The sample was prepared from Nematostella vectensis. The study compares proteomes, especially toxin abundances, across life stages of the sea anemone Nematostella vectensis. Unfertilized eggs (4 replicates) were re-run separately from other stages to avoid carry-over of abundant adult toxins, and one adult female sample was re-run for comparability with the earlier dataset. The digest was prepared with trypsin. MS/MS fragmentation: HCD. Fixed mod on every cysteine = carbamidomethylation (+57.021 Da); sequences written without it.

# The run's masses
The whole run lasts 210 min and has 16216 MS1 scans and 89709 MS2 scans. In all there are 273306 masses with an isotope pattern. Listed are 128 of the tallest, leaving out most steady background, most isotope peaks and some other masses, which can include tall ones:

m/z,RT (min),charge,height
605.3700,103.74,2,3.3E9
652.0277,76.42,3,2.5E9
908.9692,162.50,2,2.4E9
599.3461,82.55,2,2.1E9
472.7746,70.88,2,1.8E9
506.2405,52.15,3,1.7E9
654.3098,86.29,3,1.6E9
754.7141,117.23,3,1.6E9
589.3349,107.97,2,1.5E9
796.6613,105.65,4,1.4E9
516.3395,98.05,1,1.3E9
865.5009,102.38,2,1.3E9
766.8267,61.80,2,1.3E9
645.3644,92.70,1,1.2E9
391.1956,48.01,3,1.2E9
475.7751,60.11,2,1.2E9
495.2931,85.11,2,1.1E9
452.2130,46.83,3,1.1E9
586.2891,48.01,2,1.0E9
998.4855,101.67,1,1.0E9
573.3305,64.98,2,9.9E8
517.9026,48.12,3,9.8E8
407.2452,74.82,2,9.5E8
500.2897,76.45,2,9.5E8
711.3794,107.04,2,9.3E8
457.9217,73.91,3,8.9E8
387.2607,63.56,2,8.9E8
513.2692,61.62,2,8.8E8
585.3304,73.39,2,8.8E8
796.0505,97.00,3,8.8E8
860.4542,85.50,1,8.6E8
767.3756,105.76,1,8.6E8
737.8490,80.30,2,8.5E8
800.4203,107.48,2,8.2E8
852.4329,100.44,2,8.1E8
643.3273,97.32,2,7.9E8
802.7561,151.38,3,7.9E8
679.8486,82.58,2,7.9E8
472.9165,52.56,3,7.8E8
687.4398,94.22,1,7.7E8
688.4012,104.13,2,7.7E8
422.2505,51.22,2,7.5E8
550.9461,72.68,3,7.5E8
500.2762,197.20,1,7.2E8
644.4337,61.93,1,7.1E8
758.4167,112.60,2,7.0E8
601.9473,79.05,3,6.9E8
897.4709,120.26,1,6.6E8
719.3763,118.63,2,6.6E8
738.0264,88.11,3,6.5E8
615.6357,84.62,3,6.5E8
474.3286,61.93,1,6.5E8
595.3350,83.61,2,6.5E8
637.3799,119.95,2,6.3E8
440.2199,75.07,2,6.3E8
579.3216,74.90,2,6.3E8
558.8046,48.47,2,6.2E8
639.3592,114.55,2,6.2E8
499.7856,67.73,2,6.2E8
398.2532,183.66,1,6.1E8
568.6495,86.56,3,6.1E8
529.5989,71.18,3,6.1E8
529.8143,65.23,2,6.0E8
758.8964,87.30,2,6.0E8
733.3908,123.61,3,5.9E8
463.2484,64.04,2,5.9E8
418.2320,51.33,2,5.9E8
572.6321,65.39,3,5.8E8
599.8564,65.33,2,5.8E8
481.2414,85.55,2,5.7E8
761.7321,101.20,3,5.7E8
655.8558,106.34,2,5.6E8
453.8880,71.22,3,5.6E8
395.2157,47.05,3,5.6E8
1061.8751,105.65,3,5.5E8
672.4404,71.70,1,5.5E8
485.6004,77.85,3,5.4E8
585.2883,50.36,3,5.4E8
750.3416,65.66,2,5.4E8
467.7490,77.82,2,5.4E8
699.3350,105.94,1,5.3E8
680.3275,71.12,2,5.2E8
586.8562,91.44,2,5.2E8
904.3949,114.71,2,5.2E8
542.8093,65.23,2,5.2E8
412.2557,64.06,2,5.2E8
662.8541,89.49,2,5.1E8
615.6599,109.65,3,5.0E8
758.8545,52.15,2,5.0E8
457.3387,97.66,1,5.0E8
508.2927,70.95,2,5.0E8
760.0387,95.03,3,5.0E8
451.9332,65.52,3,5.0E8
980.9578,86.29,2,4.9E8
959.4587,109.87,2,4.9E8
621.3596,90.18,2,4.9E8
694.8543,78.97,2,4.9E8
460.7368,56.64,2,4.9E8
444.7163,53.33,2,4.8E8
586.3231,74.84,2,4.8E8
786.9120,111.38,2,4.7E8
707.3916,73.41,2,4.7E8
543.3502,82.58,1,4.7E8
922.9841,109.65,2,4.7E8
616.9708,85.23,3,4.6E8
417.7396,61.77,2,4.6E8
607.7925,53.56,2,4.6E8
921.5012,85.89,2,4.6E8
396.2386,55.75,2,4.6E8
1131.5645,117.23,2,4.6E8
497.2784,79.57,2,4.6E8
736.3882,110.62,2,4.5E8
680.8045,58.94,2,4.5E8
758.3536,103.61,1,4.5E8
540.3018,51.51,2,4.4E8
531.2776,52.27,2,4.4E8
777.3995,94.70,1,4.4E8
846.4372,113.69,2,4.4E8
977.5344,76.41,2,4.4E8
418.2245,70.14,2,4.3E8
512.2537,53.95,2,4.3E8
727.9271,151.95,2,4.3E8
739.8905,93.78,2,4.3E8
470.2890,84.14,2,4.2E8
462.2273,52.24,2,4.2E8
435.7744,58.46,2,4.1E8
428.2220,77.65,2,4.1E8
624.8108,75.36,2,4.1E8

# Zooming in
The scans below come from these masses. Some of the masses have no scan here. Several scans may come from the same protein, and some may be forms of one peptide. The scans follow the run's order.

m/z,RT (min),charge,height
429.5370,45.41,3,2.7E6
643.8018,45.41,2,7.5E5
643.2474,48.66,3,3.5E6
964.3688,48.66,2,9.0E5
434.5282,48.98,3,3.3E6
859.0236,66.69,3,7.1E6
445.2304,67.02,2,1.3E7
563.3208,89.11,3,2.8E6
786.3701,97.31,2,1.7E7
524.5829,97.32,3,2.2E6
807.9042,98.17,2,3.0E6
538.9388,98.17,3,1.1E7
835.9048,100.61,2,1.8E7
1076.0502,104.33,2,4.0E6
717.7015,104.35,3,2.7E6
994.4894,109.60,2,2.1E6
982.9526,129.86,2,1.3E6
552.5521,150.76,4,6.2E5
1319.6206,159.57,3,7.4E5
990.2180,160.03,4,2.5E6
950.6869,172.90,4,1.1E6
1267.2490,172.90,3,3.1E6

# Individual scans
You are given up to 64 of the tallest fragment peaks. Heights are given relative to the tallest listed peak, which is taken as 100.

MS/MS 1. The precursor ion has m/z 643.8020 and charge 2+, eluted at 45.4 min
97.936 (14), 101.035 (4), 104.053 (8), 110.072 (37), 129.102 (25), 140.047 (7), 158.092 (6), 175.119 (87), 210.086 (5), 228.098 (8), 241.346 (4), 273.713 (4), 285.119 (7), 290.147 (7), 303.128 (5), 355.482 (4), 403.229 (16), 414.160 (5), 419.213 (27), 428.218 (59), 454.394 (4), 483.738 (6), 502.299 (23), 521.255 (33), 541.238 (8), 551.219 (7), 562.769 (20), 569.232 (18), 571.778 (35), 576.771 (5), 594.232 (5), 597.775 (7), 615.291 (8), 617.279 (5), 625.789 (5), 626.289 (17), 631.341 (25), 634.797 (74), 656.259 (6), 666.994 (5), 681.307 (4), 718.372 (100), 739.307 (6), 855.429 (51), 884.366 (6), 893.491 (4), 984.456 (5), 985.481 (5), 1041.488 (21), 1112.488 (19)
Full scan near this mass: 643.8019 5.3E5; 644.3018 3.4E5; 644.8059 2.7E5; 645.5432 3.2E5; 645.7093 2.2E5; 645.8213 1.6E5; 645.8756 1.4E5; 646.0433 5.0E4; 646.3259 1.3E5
Peak identities: 175.119 y1; 290.147 y2; 403.229 y3; 502.299 y4; 631.341 y5; 718.372 y6; 855.429 y7; 428.218 y7++; 1041.488 y9; 521.255 y9++; 571.778 y10++; 615.291 y11++; 303.128 b4; 569.232 b6; 285.119 b6++; 656.259 b7; 884.366 b9; 1112.488 b11; 158.092 y1-NH3; 419.213 y7-H2O++; 483.738 y8-H2O++; 562.769 y10-H2O++; 228.098 b3-H2O; 414.160 b5-H2O; 551.219 b6-H2O; 541.238 a6; 634.797 p-H2O++; 110.072 immonium H
Peptide call: GSTGEHSEVIDR
Confidence in the match: confident, 99%
Source protein: Arginine kinase 1 (NEMVEDRAFT_v1g79604, A7RER2)

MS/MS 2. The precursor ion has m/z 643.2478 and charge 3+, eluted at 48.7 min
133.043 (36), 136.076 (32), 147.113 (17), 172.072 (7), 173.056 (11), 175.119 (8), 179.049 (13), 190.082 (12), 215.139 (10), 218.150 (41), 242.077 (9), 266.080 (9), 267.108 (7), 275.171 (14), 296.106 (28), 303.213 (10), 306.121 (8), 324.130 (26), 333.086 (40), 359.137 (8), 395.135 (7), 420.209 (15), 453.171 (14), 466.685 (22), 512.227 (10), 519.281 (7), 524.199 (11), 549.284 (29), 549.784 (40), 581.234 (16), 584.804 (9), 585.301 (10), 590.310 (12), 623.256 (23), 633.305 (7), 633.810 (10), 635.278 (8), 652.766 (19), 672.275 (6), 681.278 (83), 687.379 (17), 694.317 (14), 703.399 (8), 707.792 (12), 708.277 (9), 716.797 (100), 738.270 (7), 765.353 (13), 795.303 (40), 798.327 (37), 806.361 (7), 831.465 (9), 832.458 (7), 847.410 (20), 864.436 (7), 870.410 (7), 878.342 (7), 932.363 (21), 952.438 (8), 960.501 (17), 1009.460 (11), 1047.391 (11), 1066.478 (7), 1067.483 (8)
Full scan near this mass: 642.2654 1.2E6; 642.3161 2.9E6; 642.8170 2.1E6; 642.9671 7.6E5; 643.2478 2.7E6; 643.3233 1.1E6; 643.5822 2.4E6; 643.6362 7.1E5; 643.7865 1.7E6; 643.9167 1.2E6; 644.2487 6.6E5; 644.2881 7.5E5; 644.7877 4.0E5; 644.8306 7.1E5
Peak identities: 175.119 y1; 623.256 y5; 795.303 y7; 932.363 y8; 466.685 y8++; 1047.391 y9; 524.199 y9++; 652.766 y12++; 681.278 y13++; 716.797 y14++; 798.327 y15++; 878.342 y16++; 173.056 b2; 333.086 b3; 672.275 y13-H2O++; 707.792 y14-H2O++; 708.277 y14-NH3++; 133.043 immonium C(cam); 136.076 immonium Y
Peptide call: GDCYAGGSLDHGDSSNCR
Confidence in the match: confident, 99%
Source protein: Uncharacterized protein (NEMVEDRAFT_v1g241995, A7S0I9)

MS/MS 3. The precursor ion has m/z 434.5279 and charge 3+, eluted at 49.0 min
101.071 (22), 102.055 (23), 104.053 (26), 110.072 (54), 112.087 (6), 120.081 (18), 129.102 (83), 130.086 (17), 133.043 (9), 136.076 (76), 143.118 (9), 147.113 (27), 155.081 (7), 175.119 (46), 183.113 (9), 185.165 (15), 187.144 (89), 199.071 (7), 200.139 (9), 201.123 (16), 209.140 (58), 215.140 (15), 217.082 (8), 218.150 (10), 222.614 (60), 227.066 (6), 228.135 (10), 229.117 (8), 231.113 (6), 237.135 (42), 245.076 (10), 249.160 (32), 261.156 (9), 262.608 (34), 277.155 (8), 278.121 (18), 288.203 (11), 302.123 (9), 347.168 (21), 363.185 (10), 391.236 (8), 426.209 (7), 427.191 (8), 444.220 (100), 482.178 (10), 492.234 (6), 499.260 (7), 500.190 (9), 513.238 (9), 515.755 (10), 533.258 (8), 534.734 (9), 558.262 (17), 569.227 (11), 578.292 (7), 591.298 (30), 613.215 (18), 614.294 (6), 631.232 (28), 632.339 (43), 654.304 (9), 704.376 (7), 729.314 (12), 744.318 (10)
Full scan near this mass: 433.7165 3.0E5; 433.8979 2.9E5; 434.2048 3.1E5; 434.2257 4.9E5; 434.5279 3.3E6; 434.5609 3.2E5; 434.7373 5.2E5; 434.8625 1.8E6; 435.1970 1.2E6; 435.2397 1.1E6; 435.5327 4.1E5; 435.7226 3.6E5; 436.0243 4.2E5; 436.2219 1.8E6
Peak identities: 175.119 y1; 347.168 y3; 444.220 y4; 222.614 y4++; 558.262 y5; 500.190 b5; 631.232 b6; 744.318 b7; 426.209 y4-H2O; 427.191 y4-NH3; 482.178 b5-H2O; 104.053 immonium M; 110.072 immonium H; 112.087 immonium R-NH3
Peptide call: MGHSSMLNPGDR
Confidence in the match: confident, 99%
Source protein: K Homology domain-containing protein (NEMVEDRAFT_v1g247556, A7SUX0)

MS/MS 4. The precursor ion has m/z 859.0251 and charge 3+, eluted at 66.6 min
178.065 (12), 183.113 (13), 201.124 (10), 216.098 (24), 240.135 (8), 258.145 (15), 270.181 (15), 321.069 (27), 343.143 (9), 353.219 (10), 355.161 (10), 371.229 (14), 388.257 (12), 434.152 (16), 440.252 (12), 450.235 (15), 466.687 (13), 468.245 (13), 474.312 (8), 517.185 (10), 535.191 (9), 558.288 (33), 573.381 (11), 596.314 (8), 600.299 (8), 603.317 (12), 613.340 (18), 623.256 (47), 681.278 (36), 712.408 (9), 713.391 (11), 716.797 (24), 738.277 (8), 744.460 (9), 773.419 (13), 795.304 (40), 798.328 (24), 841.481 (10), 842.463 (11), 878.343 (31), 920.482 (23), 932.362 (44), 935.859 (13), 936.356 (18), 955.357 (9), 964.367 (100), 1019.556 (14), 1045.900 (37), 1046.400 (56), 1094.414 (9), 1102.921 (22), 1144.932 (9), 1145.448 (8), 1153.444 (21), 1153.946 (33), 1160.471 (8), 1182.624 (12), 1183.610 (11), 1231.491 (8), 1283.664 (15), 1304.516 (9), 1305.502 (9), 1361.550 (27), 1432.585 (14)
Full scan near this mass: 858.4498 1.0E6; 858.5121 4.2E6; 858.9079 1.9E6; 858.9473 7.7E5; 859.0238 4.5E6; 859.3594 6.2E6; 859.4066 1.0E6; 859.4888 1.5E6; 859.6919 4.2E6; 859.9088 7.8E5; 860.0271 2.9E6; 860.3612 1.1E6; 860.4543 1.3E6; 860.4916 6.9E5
Against scan 2, this peptide measures about 647.33 Da heavier. Recurring here: scan 2's y5, y7, y8, y8++, y13++, y14++, y15++ and y16++.
Peak identities: 623.256 y5; 738.277 y6; 795.304 y7; 932.362 y8; 466.687 y8++; 1160.471 y10; 1304.516 y12; 1361.550 y13; 681.278 y13++; 1432.585 y14; 716.797 y14++; 798.328 y15++; 878.343 y16++; 935.859 y17++; 964.367 y18++; 1045.900 y19++; 1102.921 y20++; 1153.444 y21++; 1231.491 y23++; 270.181 b3; 371.229 b4; 955.357 y18-H2O++; 1094.414 y20-NH3++; 1144.932 y21-NH3++; 353.219 b4-H2O; 468.245 b5-NH3; 183.113 int VT-H2O; 201.124 int VT; 216.098 int TN; 240.135 int GVT-H2O; 258.145 int GVT; 936.356 y17++ iso1; 1046.400 y19++ iso1; 1153.946 y21++ iso1
Peptide call: IGVTNYGDCYAGGSLDHGDSSNCR
Confidence in the match: confident, 99%
Source protein: Uncharacterized protein (NEMVEDRAFT_v1g241995, A7S0I9)

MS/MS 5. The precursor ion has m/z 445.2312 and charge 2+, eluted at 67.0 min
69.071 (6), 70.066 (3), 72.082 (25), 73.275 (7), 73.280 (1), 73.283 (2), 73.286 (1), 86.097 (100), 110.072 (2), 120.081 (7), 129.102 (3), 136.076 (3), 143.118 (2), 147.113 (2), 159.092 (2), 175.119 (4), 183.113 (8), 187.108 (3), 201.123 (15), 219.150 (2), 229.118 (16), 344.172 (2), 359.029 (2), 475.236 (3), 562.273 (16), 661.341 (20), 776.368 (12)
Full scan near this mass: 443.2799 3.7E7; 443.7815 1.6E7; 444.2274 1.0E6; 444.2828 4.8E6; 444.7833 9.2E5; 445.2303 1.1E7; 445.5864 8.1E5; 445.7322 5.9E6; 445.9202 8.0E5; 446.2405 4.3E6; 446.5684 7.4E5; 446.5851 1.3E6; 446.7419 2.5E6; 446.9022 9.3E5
Peak identities: 175.119 y1; 475.236 y3; 562.273 y4; 661.341 y5; 776.368 y6; 229.118 b2; 344.172 y2-NH3; 201.123 a2; 187.108 int VS; 72.082 immonium V; 86.097 immonium L/I; 159.092 immonium W
Peptide call: IDVSNWR
Confidence in the match: confident, 99%
Source protein: Arginine kinase 1 (NEMVEDRAFT_v1g79604, A7RER2)

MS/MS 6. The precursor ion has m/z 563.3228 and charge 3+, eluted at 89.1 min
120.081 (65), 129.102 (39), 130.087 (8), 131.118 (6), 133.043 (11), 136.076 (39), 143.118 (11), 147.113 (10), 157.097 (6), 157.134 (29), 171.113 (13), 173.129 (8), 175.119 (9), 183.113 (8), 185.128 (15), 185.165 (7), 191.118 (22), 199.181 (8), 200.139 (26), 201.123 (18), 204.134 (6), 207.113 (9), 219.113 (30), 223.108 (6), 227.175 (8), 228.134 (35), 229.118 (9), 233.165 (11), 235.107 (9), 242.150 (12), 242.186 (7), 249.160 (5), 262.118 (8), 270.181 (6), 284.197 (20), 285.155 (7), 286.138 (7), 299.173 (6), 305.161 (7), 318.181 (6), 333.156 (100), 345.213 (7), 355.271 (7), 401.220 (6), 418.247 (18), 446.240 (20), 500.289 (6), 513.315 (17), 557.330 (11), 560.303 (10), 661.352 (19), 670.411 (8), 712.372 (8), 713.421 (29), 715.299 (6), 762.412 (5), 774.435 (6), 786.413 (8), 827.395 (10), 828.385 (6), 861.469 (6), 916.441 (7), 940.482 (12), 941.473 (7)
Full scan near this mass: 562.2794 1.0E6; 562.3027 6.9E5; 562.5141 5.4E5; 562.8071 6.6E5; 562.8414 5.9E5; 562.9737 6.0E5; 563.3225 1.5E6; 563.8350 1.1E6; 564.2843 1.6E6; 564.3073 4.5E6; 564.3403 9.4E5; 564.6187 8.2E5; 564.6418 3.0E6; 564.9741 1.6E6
Peak identities: no ion series assigned
Peptide call: none found

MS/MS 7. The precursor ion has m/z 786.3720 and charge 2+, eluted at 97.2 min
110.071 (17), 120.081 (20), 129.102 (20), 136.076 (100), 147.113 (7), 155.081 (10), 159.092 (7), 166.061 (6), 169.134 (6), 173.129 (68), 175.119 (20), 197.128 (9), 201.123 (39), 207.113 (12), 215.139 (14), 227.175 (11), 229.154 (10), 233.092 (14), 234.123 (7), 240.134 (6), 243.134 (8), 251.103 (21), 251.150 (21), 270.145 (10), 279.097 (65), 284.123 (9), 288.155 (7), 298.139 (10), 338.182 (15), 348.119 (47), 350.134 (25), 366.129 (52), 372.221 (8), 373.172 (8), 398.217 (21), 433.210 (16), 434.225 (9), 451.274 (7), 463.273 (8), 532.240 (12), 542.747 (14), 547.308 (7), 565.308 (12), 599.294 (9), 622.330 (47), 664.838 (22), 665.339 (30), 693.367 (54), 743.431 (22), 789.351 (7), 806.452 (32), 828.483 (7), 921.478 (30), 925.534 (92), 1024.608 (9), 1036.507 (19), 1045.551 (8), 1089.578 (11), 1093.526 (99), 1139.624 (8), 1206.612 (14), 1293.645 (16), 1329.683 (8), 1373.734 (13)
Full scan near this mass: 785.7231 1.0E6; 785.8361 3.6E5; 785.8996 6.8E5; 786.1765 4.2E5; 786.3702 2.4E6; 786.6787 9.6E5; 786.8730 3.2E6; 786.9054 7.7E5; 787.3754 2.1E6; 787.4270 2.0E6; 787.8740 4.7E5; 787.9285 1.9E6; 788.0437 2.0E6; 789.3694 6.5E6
Peak identities: 175.119 y1; 338.182 y2; 565.308 y4; 622.330 y5; 693.367 y6; 806.452 y7; 921.478 y8; 1036.507 y9; 1093.526 y10; 1206.612 y11; 1293.645 y12; 279.097 b2; 366.129 b3; 348.119 b3-H2O; 251.103 a2; 173.129 int SL-CO; 201.123 int SL; 373.172 int DSLG; 136.076 immonium Y
Peptide call: YDSLGDDLAGNLYR
Confidence in the match: confident, 99%
Source protein: Arginine kinase 1 (NEMVEDRAFT_v1g79604, A7RER2)

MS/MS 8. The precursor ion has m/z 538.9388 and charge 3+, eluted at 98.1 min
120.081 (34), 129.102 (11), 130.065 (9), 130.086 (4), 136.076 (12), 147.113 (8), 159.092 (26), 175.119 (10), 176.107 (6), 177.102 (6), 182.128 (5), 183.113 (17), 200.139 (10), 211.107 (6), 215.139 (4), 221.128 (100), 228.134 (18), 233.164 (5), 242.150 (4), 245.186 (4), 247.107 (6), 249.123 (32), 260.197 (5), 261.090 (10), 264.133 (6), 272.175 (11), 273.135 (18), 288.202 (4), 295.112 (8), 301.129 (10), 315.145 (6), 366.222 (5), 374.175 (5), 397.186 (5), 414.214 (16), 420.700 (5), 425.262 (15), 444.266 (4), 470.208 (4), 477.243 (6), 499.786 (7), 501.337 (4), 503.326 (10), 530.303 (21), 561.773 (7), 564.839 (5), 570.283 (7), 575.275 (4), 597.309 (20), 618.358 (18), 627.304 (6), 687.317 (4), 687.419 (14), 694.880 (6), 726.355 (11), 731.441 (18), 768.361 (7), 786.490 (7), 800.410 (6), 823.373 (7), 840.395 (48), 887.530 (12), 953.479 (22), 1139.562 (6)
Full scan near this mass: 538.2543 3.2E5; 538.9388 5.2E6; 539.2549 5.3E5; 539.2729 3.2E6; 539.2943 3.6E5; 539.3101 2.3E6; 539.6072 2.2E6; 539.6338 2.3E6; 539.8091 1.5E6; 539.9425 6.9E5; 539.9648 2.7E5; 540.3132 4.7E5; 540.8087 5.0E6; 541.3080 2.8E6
Peak identities: 175.119 y1; 288.202 y2; 425.262 y3; 597.309 y5; 726.355 y6; 840.395 y7; 420.700 y7++; 953.479 y8; 477.243 y8++; 1139.562 y9; 570.283 y9++; 627.304 y10++; 249.123 b2; 823.373 y7-NH3; 561.773 y9-NH3++; 221.128 a2; 200.139 int LN-CO; 228.134 int LN; 273.135 int NW-CO; 301.129 int NW; 414.214 int LNW; 120.081 immonium F; 159.092 immonium W
Peptide call: TFLNWINEGDHLR
Confidence in the match: confident, 99%
Source protein: Arginine kinase 1 (NEMVEDRAFT_v1g79604, A7RER2)

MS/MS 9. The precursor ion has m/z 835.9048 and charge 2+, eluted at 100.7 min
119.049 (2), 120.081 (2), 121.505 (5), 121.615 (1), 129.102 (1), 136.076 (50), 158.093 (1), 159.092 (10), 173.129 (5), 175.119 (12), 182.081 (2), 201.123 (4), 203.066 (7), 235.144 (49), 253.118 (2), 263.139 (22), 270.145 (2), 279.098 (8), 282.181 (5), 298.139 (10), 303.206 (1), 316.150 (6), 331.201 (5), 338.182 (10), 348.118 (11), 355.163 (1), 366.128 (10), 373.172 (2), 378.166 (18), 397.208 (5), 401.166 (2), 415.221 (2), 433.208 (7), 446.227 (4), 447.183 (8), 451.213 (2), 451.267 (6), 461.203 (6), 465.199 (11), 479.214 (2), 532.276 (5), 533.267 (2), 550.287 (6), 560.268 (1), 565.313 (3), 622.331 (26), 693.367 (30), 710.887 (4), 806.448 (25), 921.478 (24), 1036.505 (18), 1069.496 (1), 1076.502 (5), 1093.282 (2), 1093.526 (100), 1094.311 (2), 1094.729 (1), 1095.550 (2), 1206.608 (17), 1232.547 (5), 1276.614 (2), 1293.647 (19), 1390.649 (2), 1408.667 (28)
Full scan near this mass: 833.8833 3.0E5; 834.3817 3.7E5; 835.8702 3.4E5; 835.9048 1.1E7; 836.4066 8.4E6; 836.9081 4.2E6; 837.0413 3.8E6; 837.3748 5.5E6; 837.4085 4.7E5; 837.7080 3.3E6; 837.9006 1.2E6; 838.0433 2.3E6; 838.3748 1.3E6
Compared with scan 7, this peptide measures about 99.07 Da heavier. Recurring here: that scan's y5, y6, y7, y8, y9, y10, y11 and y12. Moved by the same mass: scan 7's b2 to 378.166 (b3 here), b3 to 465.199 (b4 here).
Peak identities: 175.119 y1; 338.182 y2; 451.267 y3; 565.313 y4; 622.331 y5; 693.367 y6; 806.448 y7; 921.478 y8; 1036.505 y9; 1093.526 y10; 1206.608 y11; 1293.647 y12; 1408.667 y13; 263.139 b2; 378.166 b3; 465.199 b4; 158.093 y1-NH3; 1076.502 y10-NH3; 1276.614 y12-NH3; 1390.649 y13-H2O; 447.183 b4-H2O; 560.268 b5-H2O; 235.144 a2; 173.129 int SL-CO; 201.123 int SL; 203.066 int DS; 279.098 int YD; 298.139 int DSL-H2O; 316.150 int DSL; 348.118 int YDS-H2O; 366.128 int YDS; 373.172 int DSLG; 401.166 int LGDD; 479.214 int YDSL; 136.076 immonium Y
Peptide call: VYDSLGDDLAGNLYR
Confidence in the match: confident, 99%
Source protein: Arginine kinase 1 (NEMVEDRAFT_v1g79604, A7RER2)

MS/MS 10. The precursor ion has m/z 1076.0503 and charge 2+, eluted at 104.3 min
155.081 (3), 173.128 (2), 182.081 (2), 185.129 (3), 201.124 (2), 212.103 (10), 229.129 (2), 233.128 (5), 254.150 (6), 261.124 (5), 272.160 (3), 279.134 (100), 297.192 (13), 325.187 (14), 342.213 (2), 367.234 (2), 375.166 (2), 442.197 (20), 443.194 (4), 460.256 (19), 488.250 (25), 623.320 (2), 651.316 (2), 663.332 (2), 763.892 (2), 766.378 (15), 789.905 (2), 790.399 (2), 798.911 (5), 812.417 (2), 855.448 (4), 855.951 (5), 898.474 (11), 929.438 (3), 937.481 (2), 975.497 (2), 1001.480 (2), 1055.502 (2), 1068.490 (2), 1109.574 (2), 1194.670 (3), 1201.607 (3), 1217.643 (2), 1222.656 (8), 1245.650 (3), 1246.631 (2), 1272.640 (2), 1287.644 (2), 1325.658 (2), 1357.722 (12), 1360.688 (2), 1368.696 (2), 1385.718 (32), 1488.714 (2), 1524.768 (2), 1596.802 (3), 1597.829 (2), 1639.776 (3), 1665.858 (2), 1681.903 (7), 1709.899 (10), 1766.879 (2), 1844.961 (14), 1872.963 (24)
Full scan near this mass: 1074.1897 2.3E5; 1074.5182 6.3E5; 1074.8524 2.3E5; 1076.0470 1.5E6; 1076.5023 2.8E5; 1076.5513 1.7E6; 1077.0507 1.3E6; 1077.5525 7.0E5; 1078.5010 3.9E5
Peak identities: 182.081 y1; 279.134 y2; 442.197 y3; 766.378 y7; 929.438 y8; 185.129 b2; 272.160 b3; 898.474 b8; 1109.574 b11; 1222.656 b12; 1385.718 b13; 1596.802 b16; 798.911 b16++; 1709.899 b17; 855.448 b17++; 1872.963 b18; 261.124 y2-H2O; 254.150 b3-H2O; 367.234 b4-H2O; 1368.696 b13-NH3; 789.905 b16-H2O++; 790.399 b16-NH3++; 1357.722 a13; 1681.903 a17; 1844.961 a18; 155.081 int PG; 173.128 int SI-CO; 201.124 int SI; 212.103 int PGG; 325.187 int PGGL; 375.166 int YPGG; 488.250 int PGGLY; 855.951 b17++ iso1
Peptide call: IASIQDNRPGGLYPGGLYPY
Confidence in the match: confident, 99%
Source protein: C-factor (NEMVEDRAFT_v1g139364, A7SZQ6)

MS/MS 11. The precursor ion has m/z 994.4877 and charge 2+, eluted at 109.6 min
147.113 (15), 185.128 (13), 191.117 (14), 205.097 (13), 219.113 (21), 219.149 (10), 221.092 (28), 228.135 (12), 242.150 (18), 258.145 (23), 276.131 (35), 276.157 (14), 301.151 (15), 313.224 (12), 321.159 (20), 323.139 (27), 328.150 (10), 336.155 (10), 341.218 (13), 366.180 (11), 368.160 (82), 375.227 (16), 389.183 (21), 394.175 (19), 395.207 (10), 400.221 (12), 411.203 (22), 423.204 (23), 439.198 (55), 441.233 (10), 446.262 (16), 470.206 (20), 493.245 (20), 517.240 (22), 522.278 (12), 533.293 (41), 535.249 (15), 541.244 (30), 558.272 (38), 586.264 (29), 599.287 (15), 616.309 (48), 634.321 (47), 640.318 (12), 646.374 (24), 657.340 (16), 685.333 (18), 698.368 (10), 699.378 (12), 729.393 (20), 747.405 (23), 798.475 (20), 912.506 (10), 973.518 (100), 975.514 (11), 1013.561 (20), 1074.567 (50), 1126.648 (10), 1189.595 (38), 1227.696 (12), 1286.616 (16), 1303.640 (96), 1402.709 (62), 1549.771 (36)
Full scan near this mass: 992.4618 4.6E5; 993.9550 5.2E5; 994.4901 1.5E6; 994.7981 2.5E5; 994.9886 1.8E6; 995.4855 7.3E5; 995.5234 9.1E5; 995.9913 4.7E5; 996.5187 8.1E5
Peak identities: 147.113 y1; 276.157 y2; 375.227 y3; 446.262 y4; 533.293 y5; 646.374 y6; 973.518 y9; 1074.567 y10; 1189.595 y11; 1303.640 y12; 1402.709 y13; 1549.771 y14; 221.092 b2; 368.160 b3; 439.198 b4; 586.264 b5; 685.333 b6; 258.145 y2-H2O; 1286.616 y12-NH3; 411.203 a4; 558.272 a5; 657.340 a6; 191.117 int FA-CO; 205.097 int GF; 219.113 int FA; 328.150 int PTE; 366.180 int FAF; 423.204 int GFAF; 441.233 int PTEL
Peptide call: YGFAFVNDTPTELSAVEK
Confidence in the match: confident, 99%
Source protein: Trimethyllysine dioxygenase, mitochondrial (NEMVEDRAFT_v1g122521, A7SLB9)

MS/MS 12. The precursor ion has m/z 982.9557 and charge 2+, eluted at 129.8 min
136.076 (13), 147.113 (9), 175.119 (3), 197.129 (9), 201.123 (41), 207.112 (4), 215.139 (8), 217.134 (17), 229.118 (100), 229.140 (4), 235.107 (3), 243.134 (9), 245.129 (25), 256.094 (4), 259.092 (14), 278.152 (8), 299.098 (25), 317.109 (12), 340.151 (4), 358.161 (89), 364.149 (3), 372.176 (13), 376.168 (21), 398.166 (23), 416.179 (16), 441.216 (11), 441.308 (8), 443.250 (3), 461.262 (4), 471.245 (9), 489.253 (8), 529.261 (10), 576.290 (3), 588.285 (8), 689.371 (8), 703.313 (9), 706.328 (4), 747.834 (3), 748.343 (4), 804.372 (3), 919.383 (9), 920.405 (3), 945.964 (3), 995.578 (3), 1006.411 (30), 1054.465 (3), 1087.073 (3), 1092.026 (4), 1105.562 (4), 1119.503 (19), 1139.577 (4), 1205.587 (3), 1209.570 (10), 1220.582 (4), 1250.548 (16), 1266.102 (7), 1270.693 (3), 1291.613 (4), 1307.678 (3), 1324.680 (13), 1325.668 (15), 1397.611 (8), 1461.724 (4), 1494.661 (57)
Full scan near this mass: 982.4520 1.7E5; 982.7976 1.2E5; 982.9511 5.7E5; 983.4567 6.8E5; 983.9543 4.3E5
Peak identities: 147.113 y1; 278.152 y2; 441.216 y3; 588.285 y4; 703.313 y5; 919.383 y7; 1006.411 y8; 1119.503 y9; 1250.548 y10; 1397.611 y11; 1494.661 y12; 747.834 y12++; 804.372 y13++; 229.118 b2; 358.161 b3; 471.245 b4; 340.151 b3-H2O; 201.123 a2; 443.250 a4; 215.139 int EL-CO; 217.134 int PF-CO; 243.134 int EL; 245.129 int PF; 259.092 int EE; 372.176 int EEL; 376.168 int PFM; 489.253 int LPFM; 136.076 immonium Y; 748.343 y12++ iso1
Peptide call: VEELPFMISSEDFYMK
Confidence in the match: confident, 99%
Source protein: JmjC domain-containing protein (NEMVEDRAFT_v1g242274, A7S1Y1)

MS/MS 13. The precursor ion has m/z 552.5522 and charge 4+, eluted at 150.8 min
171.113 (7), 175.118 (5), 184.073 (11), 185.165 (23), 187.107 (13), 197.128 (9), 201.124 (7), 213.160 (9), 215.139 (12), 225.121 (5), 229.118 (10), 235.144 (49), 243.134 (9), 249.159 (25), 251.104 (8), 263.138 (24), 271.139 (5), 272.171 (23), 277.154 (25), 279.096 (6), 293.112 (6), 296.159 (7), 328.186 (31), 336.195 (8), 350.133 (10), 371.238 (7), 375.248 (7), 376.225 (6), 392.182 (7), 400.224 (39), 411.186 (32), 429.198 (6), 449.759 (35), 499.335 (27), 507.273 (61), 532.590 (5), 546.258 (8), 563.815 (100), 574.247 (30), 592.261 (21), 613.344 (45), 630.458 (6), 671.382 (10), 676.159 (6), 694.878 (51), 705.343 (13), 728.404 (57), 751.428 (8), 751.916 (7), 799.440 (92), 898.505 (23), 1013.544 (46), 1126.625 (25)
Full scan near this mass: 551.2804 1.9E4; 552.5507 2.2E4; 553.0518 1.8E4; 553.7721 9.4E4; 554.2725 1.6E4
Peak identities: 175.118 y1; 272.171 y2; 371.238 y3; 499.335 y4; 671.382 y6; 336.195 y6++; 728.404 y7; 799.440 y8; 400.224 y8++; 898.505 y9; 449.759 y9++; 1013.544 y10; 507.273 y10++; 1126.625 y11; 563.815 y11++; 613.344 y12++; 694.878 y13++; 751.428 y14++; 243.134 b2; 429.198 b4; 592.261 b5; 705.343 b6; 225.121 b2-H2O; 296.159 b3-H2O; 411.186 b4-H2O; 574.247 b5-H2O; 215.139 a2; 171.113 int VA; 185.165 int VI-CO; 197.128 int VP; 201.124 int ID-CO; 213.160 int VI; 229.118 int ID; 235.144 int YV-CO; 249.159 int YI-CO; 251.104 int DY-CO; 263.138 int YV; 277.154 int YI; 279.096 int DY; 328.186 int VID; 350.133 int ADY; 376.225 int IYV; 392.182 int DYI
Peptide call: ELADYIIYVIDVAGGDKVPR isolated at M+1
Confidence in the match: confident, 99%
Source protein: CobW/HypB/UreG nucleotide-binding domain-containing protein (NEMVEDRAFT_v1g110033, A7S9M1)

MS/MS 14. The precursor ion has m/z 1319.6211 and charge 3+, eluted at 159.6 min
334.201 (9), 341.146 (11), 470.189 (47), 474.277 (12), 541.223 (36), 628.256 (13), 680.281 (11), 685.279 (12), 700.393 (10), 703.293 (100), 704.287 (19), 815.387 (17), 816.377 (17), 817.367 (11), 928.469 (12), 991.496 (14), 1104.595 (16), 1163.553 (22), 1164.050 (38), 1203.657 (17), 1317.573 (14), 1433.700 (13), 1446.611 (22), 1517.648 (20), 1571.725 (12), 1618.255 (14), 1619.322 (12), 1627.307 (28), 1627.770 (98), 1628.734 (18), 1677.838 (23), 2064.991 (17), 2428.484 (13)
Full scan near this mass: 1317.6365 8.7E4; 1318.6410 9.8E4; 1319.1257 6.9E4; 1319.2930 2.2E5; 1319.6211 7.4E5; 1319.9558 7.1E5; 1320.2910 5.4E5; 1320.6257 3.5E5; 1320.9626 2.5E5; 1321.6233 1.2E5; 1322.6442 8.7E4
Peak identities: 703.293 y7; 816.377 y8; 1317.573 y12; 1446.611 y13; 1517.648 y14; 1628.734 y28++; 474.277 b4; 991.496 b8; 1104.595 b9; 1203.657 b10; 1433.700 b12; 1677.838 b14; 2064.991 b17; 1163.553 b19++; 1627.307 b27++; 685.279 y7-H2O; 1618.255 b27-H2O++; 341.146 int PNE; 470.189 int PNEE; 541.223 int PNEEA; 628.256 int PNEEAS; 1164.050 b19++ iso1
Peptide call: RIGFPEYQLVDDMIQCVNFLAEEEDKLPNEEASG isolated at M+1
Confidence in the match: fairly confident, 85%
Other possibilities: something unlisted, doubtful, 15%
Source protein: Arginine kinase 1 (NEMVEDRAFT_v1g79604, A7RER2)

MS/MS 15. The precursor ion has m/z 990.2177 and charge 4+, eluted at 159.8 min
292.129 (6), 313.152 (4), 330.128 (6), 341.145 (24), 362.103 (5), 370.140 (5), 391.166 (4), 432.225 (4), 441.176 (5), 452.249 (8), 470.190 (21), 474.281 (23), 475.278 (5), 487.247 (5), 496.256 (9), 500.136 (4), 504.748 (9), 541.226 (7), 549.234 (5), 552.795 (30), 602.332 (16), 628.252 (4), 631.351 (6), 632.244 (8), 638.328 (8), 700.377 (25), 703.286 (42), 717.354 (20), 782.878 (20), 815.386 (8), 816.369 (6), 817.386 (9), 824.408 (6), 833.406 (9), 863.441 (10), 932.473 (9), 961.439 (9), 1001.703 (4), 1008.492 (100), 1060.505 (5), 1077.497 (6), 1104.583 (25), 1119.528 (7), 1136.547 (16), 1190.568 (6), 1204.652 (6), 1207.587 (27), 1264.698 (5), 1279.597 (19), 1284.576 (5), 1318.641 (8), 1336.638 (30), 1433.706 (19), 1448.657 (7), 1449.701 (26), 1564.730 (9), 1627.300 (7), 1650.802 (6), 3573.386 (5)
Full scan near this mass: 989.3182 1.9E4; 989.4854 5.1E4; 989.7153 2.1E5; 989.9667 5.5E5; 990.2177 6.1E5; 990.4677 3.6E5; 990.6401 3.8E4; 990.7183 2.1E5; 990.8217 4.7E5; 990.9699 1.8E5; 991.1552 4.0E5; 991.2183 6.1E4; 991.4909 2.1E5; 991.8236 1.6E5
Peak identities: 703.286 y7; 816.369 y8; 474.281 b4; 700.377 b6; 863.441 b7; 432.225 b7++; 496.256 b8++; 1104.583 b9; 552.795 b9++; 602.332 b10++; 1433.706 b12; 717.354 b12++; 1564.730 b13; 782.878 b13++; 1627.300 b27++; 487.247 b8-H2O++; 330.128 int VDD; 341.145 int PNE; 362.103 int DDM; 470.190 int PNEE; 541.226 int PNEEA
Peptide call: RIGFPEYQLVDDMIQCVNFLAEEEDKLPNEEASG isolated at M+2
Confidence in the match: fairly confident, 85%
Other possibilities: something unlisted, doubtful, 15%
Source protein: Arginine kinase 1 (NEMVEDRAFT_v1g79604, A7RER2)

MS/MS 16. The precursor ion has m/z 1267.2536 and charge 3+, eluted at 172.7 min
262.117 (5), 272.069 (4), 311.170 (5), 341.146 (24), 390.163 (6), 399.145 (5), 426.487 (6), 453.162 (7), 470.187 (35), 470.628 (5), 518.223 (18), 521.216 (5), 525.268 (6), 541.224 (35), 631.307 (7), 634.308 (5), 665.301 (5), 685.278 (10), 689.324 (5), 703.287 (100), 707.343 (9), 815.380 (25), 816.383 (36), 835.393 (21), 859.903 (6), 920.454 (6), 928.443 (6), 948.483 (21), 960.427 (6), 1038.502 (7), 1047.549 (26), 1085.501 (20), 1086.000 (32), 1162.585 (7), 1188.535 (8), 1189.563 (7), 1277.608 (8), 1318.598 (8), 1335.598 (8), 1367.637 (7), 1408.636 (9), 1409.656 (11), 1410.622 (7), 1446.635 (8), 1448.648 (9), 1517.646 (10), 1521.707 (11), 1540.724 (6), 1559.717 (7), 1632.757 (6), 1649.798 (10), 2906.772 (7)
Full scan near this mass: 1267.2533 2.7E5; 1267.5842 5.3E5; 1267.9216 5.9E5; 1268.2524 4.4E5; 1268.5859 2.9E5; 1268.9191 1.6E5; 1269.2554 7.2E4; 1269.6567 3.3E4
Peak identities: 703.287 y7; 816.383 y8; 1188.535 y11; 1446.635 y13; 1517.646 y14; 707.343 b6; 835.393 b7; 948.483 b8; 1047.549 b9; 1162.585 b10; 1277.608 b11; 1408.636 b12; 1521.707 b13; 1649.798 b14; 685.278 y7-H2O; 689.324 b6-H2O; 1632.757 b14-NH3; 1540.724 b26-NH3++; 262.117 int NF; 341.146 int PNE; 390.163 int PEY; 470.187 int PNEE; 518.223 int PEYQ; 521.216 int CVNF; 541.224 int PNEEA; 631.307 int PEYQL
Peptide call: IGFPEYQLVDDMIQCVNFLAEEEDKLPNEEASG
Confidence in the match: fairly confident, 90%
Source protein: Arginine kinase 1 (NEMVEDRAFT_v1g79604, A7RER2)

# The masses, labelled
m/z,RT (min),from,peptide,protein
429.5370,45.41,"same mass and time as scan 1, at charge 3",GSTGEHSEVIDR,Arginine kinase 1 (A7RER2)
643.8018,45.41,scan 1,GSTGEHSEVIDR,Arginine kinase 1 (A7RER2)
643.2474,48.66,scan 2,GDCYAGGSLDHGDSSNCR,Uncharacterized protein (A7S0I9)
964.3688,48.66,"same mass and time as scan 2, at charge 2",GDCYAGGSLDHGDSSNCR,Uncharacterized protein (A7S0I9)
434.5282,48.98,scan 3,MGHSSMLNPGDR,K Homology domain-containing protein (A7SUX0)
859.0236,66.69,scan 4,IGVTNYGDCYAGGSLDHGDSSNCR,Uncharacterized protein (A7S0I9)
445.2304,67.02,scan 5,IDVSNWR,Arginine kinase 1 (A7RER2)
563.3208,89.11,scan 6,unlabelled,-
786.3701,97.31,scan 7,YDSLGDDLAGNLYR,Arginine kinase 1 (A7RER2)
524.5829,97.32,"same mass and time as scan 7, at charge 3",YDSLGDDLAGNLYR,Arginine kinase 1 (A7RER2)
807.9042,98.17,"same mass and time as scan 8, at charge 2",TFLNWINEGDHLR,Arginine kinase 1 (A7RER2)
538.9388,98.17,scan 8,TFLNWINEGDHLR,Arginine kinase 1 (A7RER2)
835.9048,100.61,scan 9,VYDSLGDDLAGNLYR,Arginine kinase 1 (A7RER2)
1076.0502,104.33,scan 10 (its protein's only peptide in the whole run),IASIQDNRPGGLYPGGLYPY,C-factor (A7SZQ6) (rests on one peptide)
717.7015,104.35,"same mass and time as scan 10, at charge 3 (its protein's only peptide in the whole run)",IASIQDNRPGGLYPGGLYPY,C-factor (A7SZQ6) (rests on one peptide)
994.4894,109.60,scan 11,YGFAFVNDTPTELSAVEK,"Trimethyllysine dioxygenase, mitochondrial (A7SLB9)"
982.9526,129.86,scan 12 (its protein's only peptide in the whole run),VEELPFMISSEDFYMK,JmjC domain-containing protein (A7S1Y1) (rests on one peptide)
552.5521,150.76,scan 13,ELADYIIYVIDVAGGDKVPR isolated at M+1,CobW/HypB/UreG nucleotide-binding domain-containing protein (A7S9M1)
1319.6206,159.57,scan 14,RIGFPEYQLVDDMIQCVNFLAEEEDKLPNEEASG isolated at M+1,Arginine kinase 1 (A7RER2)
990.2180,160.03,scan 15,RIGFPEYQLVDDMIQCVNFLAEEEDKLPNEEASG isolated at M+2,Arginine kinase 1 (A7RER2)
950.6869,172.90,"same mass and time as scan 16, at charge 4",IGFPEYQLVDDMIQCVNFLAEEEDKLPNEEASG,Arginine kinase 1 (A7RER2)
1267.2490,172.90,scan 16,IGFPEYQLVDDMIQCVNFLAEEEDKLPNEEASG,Arginine kinase 1 (A7RER2)

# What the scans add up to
- Scans 1, 5, 7, 8, 9, 14, 15 and 16: 7 peptides of Arginine kinase 1 (NEMVEDRAFT_v1g79604, A7RER2). These scans cover residues 179-193, 241-253 and 344-396 of its 396 residues.
- Scans 2 and 4: 2 peptides of Uncharacterized protein (NEMVEDRAFT_v1g241995, A7S0I9). These scans cover residues 363-386 of its 415 residues.